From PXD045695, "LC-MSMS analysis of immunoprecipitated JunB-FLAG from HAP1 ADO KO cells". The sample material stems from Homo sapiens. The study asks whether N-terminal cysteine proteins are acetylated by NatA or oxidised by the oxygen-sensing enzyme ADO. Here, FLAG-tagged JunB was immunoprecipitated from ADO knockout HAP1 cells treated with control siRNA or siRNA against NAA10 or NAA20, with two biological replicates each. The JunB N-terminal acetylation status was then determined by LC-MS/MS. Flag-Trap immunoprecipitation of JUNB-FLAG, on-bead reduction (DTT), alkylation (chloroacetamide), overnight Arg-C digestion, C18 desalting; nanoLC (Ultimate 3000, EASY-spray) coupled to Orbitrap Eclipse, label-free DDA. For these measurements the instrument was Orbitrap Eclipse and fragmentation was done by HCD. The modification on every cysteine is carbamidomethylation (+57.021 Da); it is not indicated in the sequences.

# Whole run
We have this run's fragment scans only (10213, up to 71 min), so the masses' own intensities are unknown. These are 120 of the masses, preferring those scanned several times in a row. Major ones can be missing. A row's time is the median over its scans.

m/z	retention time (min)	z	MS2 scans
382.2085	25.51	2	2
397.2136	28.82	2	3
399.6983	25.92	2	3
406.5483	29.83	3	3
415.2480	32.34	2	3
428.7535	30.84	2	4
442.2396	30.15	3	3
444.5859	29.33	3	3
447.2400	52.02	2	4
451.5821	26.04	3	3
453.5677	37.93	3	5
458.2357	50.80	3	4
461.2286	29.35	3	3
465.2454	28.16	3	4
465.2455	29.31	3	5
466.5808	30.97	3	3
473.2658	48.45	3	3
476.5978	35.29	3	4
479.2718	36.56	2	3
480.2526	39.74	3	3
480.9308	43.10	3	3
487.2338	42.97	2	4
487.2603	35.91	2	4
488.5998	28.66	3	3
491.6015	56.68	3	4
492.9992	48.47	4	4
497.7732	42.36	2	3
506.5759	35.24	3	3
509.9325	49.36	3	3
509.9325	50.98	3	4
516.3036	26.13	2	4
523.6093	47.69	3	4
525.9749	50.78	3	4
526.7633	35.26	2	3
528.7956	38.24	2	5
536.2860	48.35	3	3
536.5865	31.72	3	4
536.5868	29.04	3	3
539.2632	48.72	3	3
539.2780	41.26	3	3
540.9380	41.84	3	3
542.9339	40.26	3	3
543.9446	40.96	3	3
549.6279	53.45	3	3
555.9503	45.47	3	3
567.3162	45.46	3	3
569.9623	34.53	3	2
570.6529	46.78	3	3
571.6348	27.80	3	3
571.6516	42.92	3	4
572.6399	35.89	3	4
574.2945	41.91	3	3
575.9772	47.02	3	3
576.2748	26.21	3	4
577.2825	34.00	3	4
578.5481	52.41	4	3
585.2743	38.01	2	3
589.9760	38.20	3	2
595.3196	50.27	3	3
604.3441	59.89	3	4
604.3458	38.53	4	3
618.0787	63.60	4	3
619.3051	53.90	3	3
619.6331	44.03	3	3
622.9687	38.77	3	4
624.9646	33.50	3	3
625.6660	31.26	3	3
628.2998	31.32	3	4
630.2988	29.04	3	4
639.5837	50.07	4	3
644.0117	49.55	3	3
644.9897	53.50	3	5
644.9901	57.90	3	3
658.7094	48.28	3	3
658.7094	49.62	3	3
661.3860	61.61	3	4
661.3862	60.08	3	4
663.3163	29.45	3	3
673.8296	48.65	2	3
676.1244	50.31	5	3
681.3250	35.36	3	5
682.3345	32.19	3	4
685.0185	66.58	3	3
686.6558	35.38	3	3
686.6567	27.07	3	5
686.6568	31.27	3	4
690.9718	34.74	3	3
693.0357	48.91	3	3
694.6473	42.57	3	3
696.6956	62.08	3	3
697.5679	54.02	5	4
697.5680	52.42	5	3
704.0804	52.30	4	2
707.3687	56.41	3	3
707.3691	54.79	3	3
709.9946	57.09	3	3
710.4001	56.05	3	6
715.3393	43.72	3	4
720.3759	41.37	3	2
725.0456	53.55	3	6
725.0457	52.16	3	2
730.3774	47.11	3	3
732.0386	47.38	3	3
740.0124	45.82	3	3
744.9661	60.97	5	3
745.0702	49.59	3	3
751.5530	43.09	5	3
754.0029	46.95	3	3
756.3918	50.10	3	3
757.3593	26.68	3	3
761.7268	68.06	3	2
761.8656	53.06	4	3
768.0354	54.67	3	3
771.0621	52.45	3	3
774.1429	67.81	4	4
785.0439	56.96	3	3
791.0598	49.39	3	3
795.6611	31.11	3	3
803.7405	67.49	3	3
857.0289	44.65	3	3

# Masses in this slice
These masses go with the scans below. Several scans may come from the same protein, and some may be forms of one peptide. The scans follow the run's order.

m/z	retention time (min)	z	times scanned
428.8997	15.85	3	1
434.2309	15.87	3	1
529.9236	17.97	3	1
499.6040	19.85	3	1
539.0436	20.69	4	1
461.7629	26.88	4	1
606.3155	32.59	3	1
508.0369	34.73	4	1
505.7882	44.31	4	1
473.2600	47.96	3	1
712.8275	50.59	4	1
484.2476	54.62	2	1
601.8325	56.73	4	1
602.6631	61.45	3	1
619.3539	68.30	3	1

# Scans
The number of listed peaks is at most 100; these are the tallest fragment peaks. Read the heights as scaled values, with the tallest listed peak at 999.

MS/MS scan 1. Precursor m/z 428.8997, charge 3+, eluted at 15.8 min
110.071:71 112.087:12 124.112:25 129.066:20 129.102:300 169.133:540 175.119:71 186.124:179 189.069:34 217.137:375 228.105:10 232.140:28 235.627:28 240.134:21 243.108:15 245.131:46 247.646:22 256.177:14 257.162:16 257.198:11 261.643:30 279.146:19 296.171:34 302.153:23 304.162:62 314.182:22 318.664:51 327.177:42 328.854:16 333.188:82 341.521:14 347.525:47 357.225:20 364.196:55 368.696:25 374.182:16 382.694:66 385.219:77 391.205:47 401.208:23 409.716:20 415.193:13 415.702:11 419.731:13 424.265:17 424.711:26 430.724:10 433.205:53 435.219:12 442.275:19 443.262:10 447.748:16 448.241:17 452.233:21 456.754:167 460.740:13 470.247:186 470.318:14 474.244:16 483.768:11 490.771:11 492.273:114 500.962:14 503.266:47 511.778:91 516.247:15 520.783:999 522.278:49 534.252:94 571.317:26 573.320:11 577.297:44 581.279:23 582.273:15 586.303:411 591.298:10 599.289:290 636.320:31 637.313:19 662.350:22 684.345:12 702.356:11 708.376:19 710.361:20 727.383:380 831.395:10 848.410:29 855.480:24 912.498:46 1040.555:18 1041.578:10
Best candidate: LMGAGKKEHTGR [near certain, 99%]
Matched peaks:
| m/z | ion |
|---|---|
| 175.119 | y1 |
| 232.140 | y2 |
| 333.188 | y3 |
| 470.247 | y4 |
| 235.627 | y4(2+) |
| 599.289 | y5 |
| 727.383 | y6 |
| 364.196 | y6(2+) |
| 855.480 | y7 |
| 912.498 | y8 |
| 456.754 | y8(2+) |
| 492.273 | y9(2+) |
| 1040.555 | y10 |
| 520.783 | y10(2+) |
| 347.525 | y10(3+) |
| 586.303 | y11(2+) |
| 391.205 | y11(3+) |
| 245.131 | b2 |
| 302.153 | b3 |
| 452.233 | y4-18 |
| 581.279 | y5-18 |
| 710.361 | y6-17 |
| 419.731 | y7-17(2+) |
| 447.748 | y8-18(2+) |
| 448.241 | y8-17(2+) |
| 511.778 | y10-18(2+) |
| 577.297 | y11-18(2+) |
| 217.137 | a2 |
| 129.066 | internal-GA |
| 186.124 | internal-GK |
| 189.069 | internal-MG |
| 257.162 | internal-AGK |
| 257.198 | internal-KK |
| 314.182 | internal-GAGK |
| 443.262 | internal-GKKE |
| 110.071 | imm H |
| 112.087 | imm R-17 |

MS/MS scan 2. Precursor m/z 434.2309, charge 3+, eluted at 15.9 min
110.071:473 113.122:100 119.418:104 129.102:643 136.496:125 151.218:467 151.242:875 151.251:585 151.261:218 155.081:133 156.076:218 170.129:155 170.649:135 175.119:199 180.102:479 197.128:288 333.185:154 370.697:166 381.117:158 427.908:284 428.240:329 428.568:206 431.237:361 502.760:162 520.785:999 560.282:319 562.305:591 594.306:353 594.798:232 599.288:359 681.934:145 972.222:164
Against scan 1, this peptide measures about 15.99 Da heavier. The peaks in common include scan 1's y1, y3, y5 and y10(2+). Shifted by that mass, divided by the ion's charge: that scan's y11(2+) to 594.306.
Best candidate: LM[Oxidation]GAGKKEHTGR [near certain, 99%]
Matched peaks:
| m/z | ion |
|---|---|
| 175.119 | y1 |
| 333.185 | y3 |
| 599.288 | y5 |
| 428.240 | y7(2+) |
| 520.785 | y10(2+) |
| 594.306 | y11(2+) |
| 562.305 | y11-64(2+) |
| 197.128 | b2-64 |
| 110.071 | imm H |

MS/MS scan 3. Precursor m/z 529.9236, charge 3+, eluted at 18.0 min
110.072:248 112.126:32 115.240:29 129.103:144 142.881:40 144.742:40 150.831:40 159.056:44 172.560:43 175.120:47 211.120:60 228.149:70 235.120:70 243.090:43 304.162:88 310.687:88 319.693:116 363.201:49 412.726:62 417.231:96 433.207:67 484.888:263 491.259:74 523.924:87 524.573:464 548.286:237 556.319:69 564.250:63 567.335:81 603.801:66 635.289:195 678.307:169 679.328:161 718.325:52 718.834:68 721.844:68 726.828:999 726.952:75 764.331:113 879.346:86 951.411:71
Best candidate: ARPGGKAADEAMEER [near certain, 99%]
Matched peaks:
| m/z | ion |
|---|---|
| 175.120 | y1 |
| 304.162 | y2 |
| 433.207 | y3 |
| 564.250 | y4 |
| 635.289 | y5 |
| 764.331 | y6 |
| 879.346 | y7 |
| 228.149 | b2 |
| 567.335 | b6 |
| 319.693 | b7(2+) |
| 412.726 | b9(2+) |
| 211.120 | b2-17 |
| 310.687 | b7-18(2+) |
| 523.924 | p-18(3+) |

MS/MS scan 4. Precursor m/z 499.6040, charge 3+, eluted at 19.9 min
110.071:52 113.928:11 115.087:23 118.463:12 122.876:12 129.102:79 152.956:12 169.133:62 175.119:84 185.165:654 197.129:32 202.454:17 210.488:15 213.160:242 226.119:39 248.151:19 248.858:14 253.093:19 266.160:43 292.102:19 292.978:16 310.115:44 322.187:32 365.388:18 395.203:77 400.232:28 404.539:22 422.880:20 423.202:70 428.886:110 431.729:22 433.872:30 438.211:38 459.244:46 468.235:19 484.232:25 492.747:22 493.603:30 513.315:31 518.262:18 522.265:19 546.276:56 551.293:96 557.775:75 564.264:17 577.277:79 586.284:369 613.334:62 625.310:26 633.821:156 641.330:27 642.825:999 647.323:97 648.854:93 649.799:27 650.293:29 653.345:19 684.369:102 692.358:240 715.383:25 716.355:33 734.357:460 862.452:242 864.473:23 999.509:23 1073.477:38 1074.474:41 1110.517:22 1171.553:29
Best candidate: LVIGDHKSTSHFR [near certain, 99%]
Matched peaks:
| m/z | ion |
|---|---|
| 175.119 | y1 |
| 322.187 | y2 |
| 459.244 | y3 |
| 546.276 | y4 |
| 647.323 | y5 |
| 734.357 | y6 |
| 862.452 | y7 |
| 431.729 | y7(2+) |
| 999.509 | y8 |
| 557.775 | y9(2+) |
| 1171.553 | y10 |
| 586.284 | y10(2+) |
| 642.825 | y11(2+) |
| 428.886 | y11(3+) |
| 692.358 | y12(2+) |
| 213.160 | b2 |
| 577.277 | y10-18(2+) |
| 633.821 | y11-18(2+) |
| 185.165 | a2 |
| 493.603 | p-18(3+) |
| 253.093 | internal-DH |
| 266.160 | internal-HK |
| 310.115 | internal-GDH |
| 438.211 | internal-GDHK |
| 110.071 | imm H |

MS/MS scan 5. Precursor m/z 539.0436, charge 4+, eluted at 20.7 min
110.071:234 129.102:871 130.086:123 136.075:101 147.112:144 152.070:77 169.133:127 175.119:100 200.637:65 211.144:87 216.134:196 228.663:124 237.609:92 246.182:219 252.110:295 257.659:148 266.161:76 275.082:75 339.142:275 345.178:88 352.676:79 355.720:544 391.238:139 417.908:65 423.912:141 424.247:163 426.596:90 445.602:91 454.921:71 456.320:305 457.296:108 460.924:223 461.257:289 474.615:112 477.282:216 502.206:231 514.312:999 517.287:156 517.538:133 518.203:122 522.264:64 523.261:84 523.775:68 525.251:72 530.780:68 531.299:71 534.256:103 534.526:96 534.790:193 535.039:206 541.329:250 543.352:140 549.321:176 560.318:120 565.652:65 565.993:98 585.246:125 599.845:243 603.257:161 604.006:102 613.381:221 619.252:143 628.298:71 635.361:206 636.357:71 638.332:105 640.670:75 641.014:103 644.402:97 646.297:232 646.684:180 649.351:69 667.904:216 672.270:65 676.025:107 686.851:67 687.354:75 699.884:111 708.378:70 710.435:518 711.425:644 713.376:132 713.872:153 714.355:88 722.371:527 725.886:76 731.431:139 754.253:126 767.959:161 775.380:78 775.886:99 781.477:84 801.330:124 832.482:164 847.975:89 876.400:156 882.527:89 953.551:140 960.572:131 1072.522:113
Best candidate: SKENCISGPVKATAPVGGPKR [near certain, 99%]
Matched peaks:
| m/z | ion |
|---|---|
| 175.119 | y1 |
| 200.637 | y3(2+) |
| 457.296 | y4 |
| 514.312 | y5 |
| 257.659 | y5(2+) |
| 613.381 | y6 |
| 710.435 | y7 |
| 355.720 | y7(2+) |
| 781.477 | y8 |
| 391.238 | y8(2+) |
| 882.527 | y9 |
| 953.551 | y10 |
| 477.282 | y10(2+) |
| 541.329 | y11(2+) |
| 426.596 | y13(3+) |
| 667.904 | y14(2+) |
| 445.602 | y14(3+) |
| 711.425 | y15(2+) |
| 474.615 | y15(3+) |
| 767.959 | y16(2+) |
| 847.975 | y17(2+) |
| 565.652 | y17(3+) |
| 646.684 | y19(3+) |
| 517.287 | y20(4+) |
| 216.134 | b2 |
| 345.178 | b3 |
| 619.252 | b5 |
| 876.400 | b8 |
| 1072.522 | b10 |
| 686.851 | b13(2+) |
| 722.371 | b14(2+) |
| 534.790 | p-17(4+) |
| 275.082 | internal-NC |
| 517.538 | y20(4+) isotope |
| 535.039 | p-17(4+) isotope |
| 687.354 | b13(2+) isotope |

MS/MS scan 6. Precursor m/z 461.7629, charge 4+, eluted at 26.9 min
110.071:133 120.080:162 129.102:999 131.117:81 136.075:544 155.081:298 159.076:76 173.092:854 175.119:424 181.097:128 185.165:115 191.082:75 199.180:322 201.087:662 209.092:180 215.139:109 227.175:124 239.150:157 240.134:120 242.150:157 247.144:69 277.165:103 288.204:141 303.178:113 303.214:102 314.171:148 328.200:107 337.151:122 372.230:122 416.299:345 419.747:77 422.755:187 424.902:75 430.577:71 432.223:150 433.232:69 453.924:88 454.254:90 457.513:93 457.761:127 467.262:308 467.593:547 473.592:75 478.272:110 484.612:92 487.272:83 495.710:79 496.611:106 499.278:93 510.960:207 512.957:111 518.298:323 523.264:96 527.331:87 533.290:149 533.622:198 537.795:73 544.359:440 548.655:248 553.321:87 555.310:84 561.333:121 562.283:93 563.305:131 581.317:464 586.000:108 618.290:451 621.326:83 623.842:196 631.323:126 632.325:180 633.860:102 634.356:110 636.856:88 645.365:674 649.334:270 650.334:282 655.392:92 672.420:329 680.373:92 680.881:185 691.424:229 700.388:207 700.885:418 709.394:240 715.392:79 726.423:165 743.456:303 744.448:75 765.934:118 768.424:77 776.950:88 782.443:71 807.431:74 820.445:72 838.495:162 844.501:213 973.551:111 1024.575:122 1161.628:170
Best candidate: AELLQKSTETAQQLKR [near certain, 99%]
Matched peaks:
| m/z | ion |
|---|---|
| 175.119 | y1 |
| 303.214 | y2 |
| 416.299 | y3 |
| 544.359 | y4 |
| 672.420 | y5 |
| 743.456 | y6 |
| 372.230 | y6(2+) |
| 844.501 | y7 |
| 422.755 | y7(2+) |
| 973.551 | y8 |
| 487.272 | y8(2+) |
| 537.795 | y9(2+) |
| 1161.628 | y10 |
| 581.317 | y10(2+) |
| 645.365 | y11(2+) |
| 430.577 | y11(3+) |
| 709.394 | y12(2+) |
| 765.934 | y13(2+) |
| 510.960 | y13(3+) |
| 548.655 | y14(3+) |
| 201.087 | b2 |
| 314.171 | b3 |
| 555.310 | b5 |
| 527.331 | y4-17 |
| 655.392 | y5-17 |
| 328.200 | y5-17(2+) |
| 726.423 | y6-17 |
| 478.272 | y8-18(2+) |
| 636.856 | y11-17(2+) |
| 700.388 | y12-18(2+) |
| 700.885 | y12-17(2+) |
| 173.092 | a2 |
| 457.513 | p-17(4+) |
| 199.180 | internal-LL-28 |
| 227.175 | internal-LL |
| 242.150 | internal-LQ |
| 457.761 | p-17(4+) isotope |

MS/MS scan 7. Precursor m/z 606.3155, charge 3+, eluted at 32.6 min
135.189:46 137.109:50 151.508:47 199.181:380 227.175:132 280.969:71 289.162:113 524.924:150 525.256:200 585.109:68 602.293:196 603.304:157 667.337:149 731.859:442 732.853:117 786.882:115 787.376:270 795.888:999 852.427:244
Best candidate: LLQEQLRYGNPSENR [near certain, 99%]
Matched peaks:
| m/z | ion |
|---|---|
| 289.162 | y2 |
| 602.293 | y5 |
| 603.304 | y10(2+) |
| 667.337 | y11(2+) |
| 731.859 | y12(2+) |
| 795.888 | y13(2+) |
| 852.427 | y14(2+) |
| 227.175 | b2 |
| 786.882 | y13-18(2+) |
| 787.376 | y13-17(2+) |
| 199.181 | a2 |

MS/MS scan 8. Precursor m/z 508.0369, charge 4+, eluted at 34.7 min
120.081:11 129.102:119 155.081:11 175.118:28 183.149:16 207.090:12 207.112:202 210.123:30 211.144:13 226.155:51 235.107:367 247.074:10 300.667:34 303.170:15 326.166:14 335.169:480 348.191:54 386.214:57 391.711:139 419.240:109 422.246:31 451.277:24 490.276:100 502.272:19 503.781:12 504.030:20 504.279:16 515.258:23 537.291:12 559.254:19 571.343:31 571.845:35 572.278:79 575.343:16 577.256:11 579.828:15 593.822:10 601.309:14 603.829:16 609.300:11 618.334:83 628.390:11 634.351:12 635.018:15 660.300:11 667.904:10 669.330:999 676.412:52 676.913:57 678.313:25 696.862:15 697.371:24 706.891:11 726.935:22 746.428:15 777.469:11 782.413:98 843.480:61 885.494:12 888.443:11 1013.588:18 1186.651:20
Best candidate: KMDTTTPLKGIPKQAPFR [near certain, 99%]
Matched peaks:
| m/z | ion |
|---|---|
| 175.118 | y1 |
| 419.240 | y3 |
| 210.123 | y3(2+) |
| 490.276 | y4 |
| 618.334 | y5 |
| 746.428 | y6 |
| 843.480 | y7 |
| 422.246 | y7(2+) |
| 1013.588 | y9 |
| 571.343 | y10(2+) |
| 676.412 | y12(2+) |
| 451.277 | y12(3+) |
| 726.935 | y13(2+) |
| 777.469 | y14(2+) |
| 885.494 | y16(2+) |
| 634.351 | y17(3+) |
| 577.256 | b5 |
| 678.313 | b6 |
| 888.443 | b8 |
| 537.291 | b10(2+) |
| 1186.651 | b11 |
| 593.822 | b11(2+) |
| 601.309 | y5-17 |
| 667.904 | y12-17(2+) |
| 559.254 | b5-18 |
| 660.300 | b6-18 |
| 503.781 | p-17(4+) |
| 120.081 | imm F |
| 504.030 | p-17(4+) isotope |
| 504.279 | p-17(4+) 2nd isotope |
| 571.845 | y10(2+) isotope |
| 676.913 | y12(2+) isotope |
Probably mixed in: SFLPGEGPGR (2+), giving b2 235.107, b3 348.191, y4 386.214, y5 515.258, y6 572.278, y7 669.330, y8 782.413

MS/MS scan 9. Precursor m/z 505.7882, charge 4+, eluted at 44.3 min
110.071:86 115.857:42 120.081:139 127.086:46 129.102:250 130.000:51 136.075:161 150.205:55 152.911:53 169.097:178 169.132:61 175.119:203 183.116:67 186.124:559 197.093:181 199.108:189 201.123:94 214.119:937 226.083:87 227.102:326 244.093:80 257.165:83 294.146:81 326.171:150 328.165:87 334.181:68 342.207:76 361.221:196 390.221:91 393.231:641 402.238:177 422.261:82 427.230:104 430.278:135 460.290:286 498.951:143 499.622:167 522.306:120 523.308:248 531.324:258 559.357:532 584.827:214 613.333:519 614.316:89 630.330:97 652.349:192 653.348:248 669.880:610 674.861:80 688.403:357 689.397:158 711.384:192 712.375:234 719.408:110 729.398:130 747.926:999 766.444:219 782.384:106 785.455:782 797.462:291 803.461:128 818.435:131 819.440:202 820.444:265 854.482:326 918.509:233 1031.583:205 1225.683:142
Best candidate: VNVNVGVLGHIDSGKTALAR [near certain, 99%]
Matched peaks:
| m/z | ion |
|---|---|
| 175.119 | y1 |
| 430.278 | y4 |
| 531.324 | y5 |
| 803.461 | y8 |
| 402.238 | y8(2+) |
| 918.509 | y9 |
| 1031.583 | y10 |
| 584.827 | y11(2+) |
| 390.221 | y11(3+) |
| 1225.683 | y12 |
| 613.333 | y12(2+) |
| 669.880 | y13(2+) |
| 719.408 | y14(2+) |
| 747.926 | y15(2+) |
| 498.951 | y15(3+) |
| 797.462 | y16(2+) |
| 854.482 | y17(2+) |
| 214.119 | b2 |
| 427.230 | b4 |
| 342.207 | y3-17 |
| 257.165 | y5-18(2+) |
| 785.455 | y8-18 |
| 393.231 | y8-18(2+) |
| 197.093 | b2-17 |
| 186.124 | a2 |
| 110.071 | imm H |

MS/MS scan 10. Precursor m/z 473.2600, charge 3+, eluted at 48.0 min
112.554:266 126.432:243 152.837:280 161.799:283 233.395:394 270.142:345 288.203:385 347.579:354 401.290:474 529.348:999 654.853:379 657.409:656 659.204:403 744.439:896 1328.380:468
Best candidate: STVAESVSQQILR [very likely, 90%]
Matched peaks:
| m/z | ion |
|---|---|
| 288.203 | y2 |
| 401.290 | y3 |
| 529.348 | y4 |
| 657.409 | y5 |
| 744.439 | y6 |
| 270.142 | b3-18 |

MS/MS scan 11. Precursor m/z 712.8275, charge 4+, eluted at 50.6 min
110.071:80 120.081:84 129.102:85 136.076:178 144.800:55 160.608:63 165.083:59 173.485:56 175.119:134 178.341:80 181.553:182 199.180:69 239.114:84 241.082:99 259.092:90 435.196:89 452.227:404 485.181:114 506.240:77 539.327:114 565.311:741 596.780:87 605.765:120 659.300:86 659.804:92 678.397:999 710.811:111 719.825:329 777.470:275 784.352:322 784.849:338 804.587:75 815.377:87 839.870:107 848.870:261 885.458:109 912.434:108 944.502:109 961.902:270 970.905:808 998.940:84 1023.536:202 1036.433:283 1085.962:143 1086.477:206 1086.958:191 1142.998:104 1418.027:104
Best candidate: HTMDGPRQDATLDEEEDMVIIYNR [near certain, 99%]
Matched peaks:
| m/z | ion |
|---|---|
| 175.119 | y1 |
| 452.227 | y3 |
| 565.311 | y4 |
| 678.397 | y5 |
| 777.470 | y6 |
| 1023.536 | y8 |
| 239.114 | b2 |
| 485.181 | b4 |
| 605.765 | b11(2+) |
| 719.825 | b13(2+) |
| 784.352 | b14(2+) |
| 848.870 | b15(2+) |
| 970.905 | b17(2+) |
| 1036.433 | b18(2+) |
| 1085.962 | b19(2+) |
| 435.196 | y3-17 |
| 839.870 | b15-18(2+) |
| 961.902 | b17-18(2+) |
| 241.082 | internal-EE-18 |
| 259.092 | internal-EE |
| 110.071 | imm H |
| 136.076 | imm Y |
| 784.849 | b14(2+) isotope |

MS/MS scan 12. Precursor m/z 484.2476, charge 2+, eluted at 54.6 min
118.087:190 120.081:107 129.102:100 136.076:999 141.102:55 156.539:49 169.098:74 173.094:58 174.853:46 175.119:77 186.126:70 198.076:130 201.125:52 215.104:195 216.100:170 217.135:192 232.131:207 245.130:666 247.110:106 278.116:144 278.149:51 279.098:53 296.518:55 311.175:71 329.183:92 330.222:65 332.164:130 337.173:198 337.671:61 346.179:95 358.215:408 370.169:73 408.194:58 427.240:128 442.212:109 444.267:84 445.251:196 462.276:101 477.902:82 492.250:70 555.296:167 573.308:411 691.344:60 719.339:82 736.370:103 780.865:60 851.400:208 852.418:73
Best candidate: no confident match

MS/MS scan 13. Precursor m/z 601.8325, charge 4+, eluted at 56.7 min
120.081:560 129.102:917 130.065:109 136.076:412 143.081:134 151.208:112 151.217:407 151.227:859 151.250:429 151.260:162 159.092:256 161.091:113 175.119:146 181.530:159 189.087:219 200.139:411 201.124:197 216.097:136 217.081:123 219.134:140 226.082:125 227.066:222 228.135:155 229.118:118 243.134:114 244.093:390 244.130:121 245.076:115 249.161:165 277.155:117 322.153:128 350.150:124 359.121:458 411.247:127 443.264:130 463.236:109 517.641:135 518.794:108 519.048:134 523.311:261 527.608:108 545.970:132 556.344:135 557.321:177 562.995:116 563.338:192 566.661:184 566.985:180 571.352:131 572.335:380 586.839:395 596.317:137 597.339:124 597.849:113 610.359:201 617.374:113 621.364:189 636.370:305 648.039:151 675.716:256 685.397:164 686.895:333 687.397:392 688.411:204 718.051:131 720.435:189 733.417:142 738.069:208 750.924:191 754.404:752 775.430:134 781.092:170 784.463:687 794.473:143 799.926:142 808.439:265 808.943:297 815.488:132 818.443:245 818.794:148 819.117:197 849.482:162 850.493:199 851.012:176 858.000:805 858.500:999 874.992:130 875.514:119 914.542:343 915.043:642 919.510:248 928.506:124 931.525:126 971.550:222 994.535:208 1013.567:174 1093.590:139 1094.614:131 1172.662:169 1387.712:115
Best candidate: AKTAALEKSKLNLAQFLNEDLS [near certain, 99%]
Matched peaks:
| m/z | ion |
|---|---|
| 219.134 | y2 |
| 200.139 | b2 |
| 443.264 | b5 |
| 556.344 | b6 |
| 685.397 | b7 |
| 571.352 | b11(2+) |
| 720.435 | b14(2+) |
| 784.463 | b15(2+) |
| 523.311 | b15(3+) |
| 858.000 | b16(2+) |
| 572.335 | b16(3+) |
| 914.542 | b17(2+) |
| 971.550 | b18(2+) |
| 648.039 | b18(3+) |
| 1093.590 | b20(2+) |
| 201.124 | y2-18 |
| 849.482 | b16-17(2+) |
| 597.339 | p-18(4+) |
| 244.130 | internal-TAA |
| 359.121 | internal-NED |
| 120.081 | imm F |
| 858.500 | b16(2+) isotope |
| 915.043 | b17(2+) isotope |

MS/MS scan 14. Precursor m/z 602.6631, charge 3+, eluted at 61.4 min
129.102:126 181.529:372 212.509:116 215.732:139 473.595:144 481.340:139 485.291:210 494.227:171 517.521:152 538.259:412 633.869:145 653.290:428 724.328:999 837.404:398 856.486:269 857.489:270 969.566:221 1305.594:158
Best candidate: KRTIVEELLADSEFR [very likely, 90%]
Matched peaks:
| m/z | ion |
|---|---|
| 538.259 | y4 |
| 653.290 | y5 |
| 724.328 | y6 |
| 837.404 | y7 |
| 856.486 | b7 |
| 969.566 | b8 |
| 485.291 | b8(2+) |
| 857.489 | b7 isotope |

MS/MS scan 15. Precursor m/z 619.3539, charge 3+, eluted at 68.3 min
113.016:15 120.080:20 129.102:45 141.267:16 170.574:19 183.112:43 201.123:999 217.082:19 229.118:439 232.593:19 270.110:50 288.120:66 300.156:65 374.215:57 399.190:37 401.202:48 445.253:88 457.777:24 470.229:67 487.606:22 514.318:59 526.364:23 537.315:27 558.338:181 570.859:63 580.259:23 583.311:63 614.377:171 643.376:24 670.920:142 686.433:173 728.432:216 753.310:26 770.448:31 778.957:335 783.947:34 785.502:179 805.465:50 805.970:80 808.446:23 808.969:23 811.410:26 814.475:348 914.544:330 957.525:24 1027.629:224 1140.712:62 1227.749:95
Best candidate: DLATDLSLIEVKLAAAGR [near certain, 99%]
Matched peaks:
| m/z | ion |
|---|---|
| 374.215 | y4 |
| 445.253 | y5 |
| 558.338 | y6 |
| 686.433 | y7 |
| 785.502 | y8 |
| 914.544 | y9 |
| 457.777 | y9(2+) |
| 1027.629 | y10 |
| 514.318 | y10(2+) |
| 1140.712 | y11 |
| 570.859 | y11(2+) |
| 1227.749 | y12 |
| 614.377 | y12(2+) |
| 670.920 | y13(2+) |
| 728.432 | y14(2+) |
| 778.957 | y15(2+) |
| 814.475 | y16(2+) |
| 229.118 | b2 |
| 300.156 | b3 |
| 401.202 | b4 |
| 770.448 | y15-17(2+) |
| 805.465 | y16-18(2+) |
| 201.123 | a2 |
| 217.082 | internal-TD |
| 270.110 | internal-ATD-18 |
| 288.120 | internal-ATD |
| 805.970 | y16-18(2+) isotope |

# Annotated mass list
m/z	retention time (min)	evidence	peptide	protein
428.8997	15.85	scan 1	LMGAGKKEHTGR	SMAP
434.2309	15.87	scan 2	LM[Oxidation]GAGKKEHTGR	SMAP
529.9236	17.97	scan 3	ARPGGKAADEAMEER	TRMT1
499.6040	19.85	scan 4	LVIGDHKSTSHFR	SMAP
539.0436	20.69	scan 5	SKENCISGPVKATAPVGGPKR	AURKA
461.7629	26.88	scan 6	AELLQKSTETAQQLKR	NELFA
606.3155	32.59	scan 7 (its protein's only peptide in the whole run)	LLQEQLRYGNPSENR	AMOT (rests on one peptide)
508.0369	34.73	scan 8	KMDTTTPLKGIPKQAPFR	NELFA
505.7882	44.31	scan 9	VNVNVGVLGHIDSGKTALAR	EEFSEC
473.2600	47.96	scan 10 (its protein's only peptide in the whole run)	STVAESVSQQILR	RPS19BP1 (rests on one peptide)
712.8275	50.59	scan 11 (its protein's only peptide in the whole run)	HTMDGPRQDATLDEEEDMVIIYNR	HS2ST1 (rests on one peptide)
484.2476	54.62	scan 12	no label	-
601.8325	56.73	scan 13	AKTAALEKSKLNLAQFLNEDLS	NCAPG
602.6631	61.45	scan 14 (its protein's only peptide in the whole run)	KRTIVEELLADSEFR	DNTTIP2 (rests on one peptide)
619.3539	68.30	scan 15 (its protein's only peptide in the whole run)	DLATDLSLIEVKLAAAGR	MAP2 (rests on one peptide)

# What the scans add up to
- Scans 1, 2 and 4: 2 peptides of Small acidic protein (SMAP, O00193). These scans cover residues 44-68 of its 183 residues.
- Scans 6 and 8: 2 peptides of Negative elongation factor A (NELFA, Q9H3P2). These scans cover residues 176-191 and 207-224 of its 528 residues.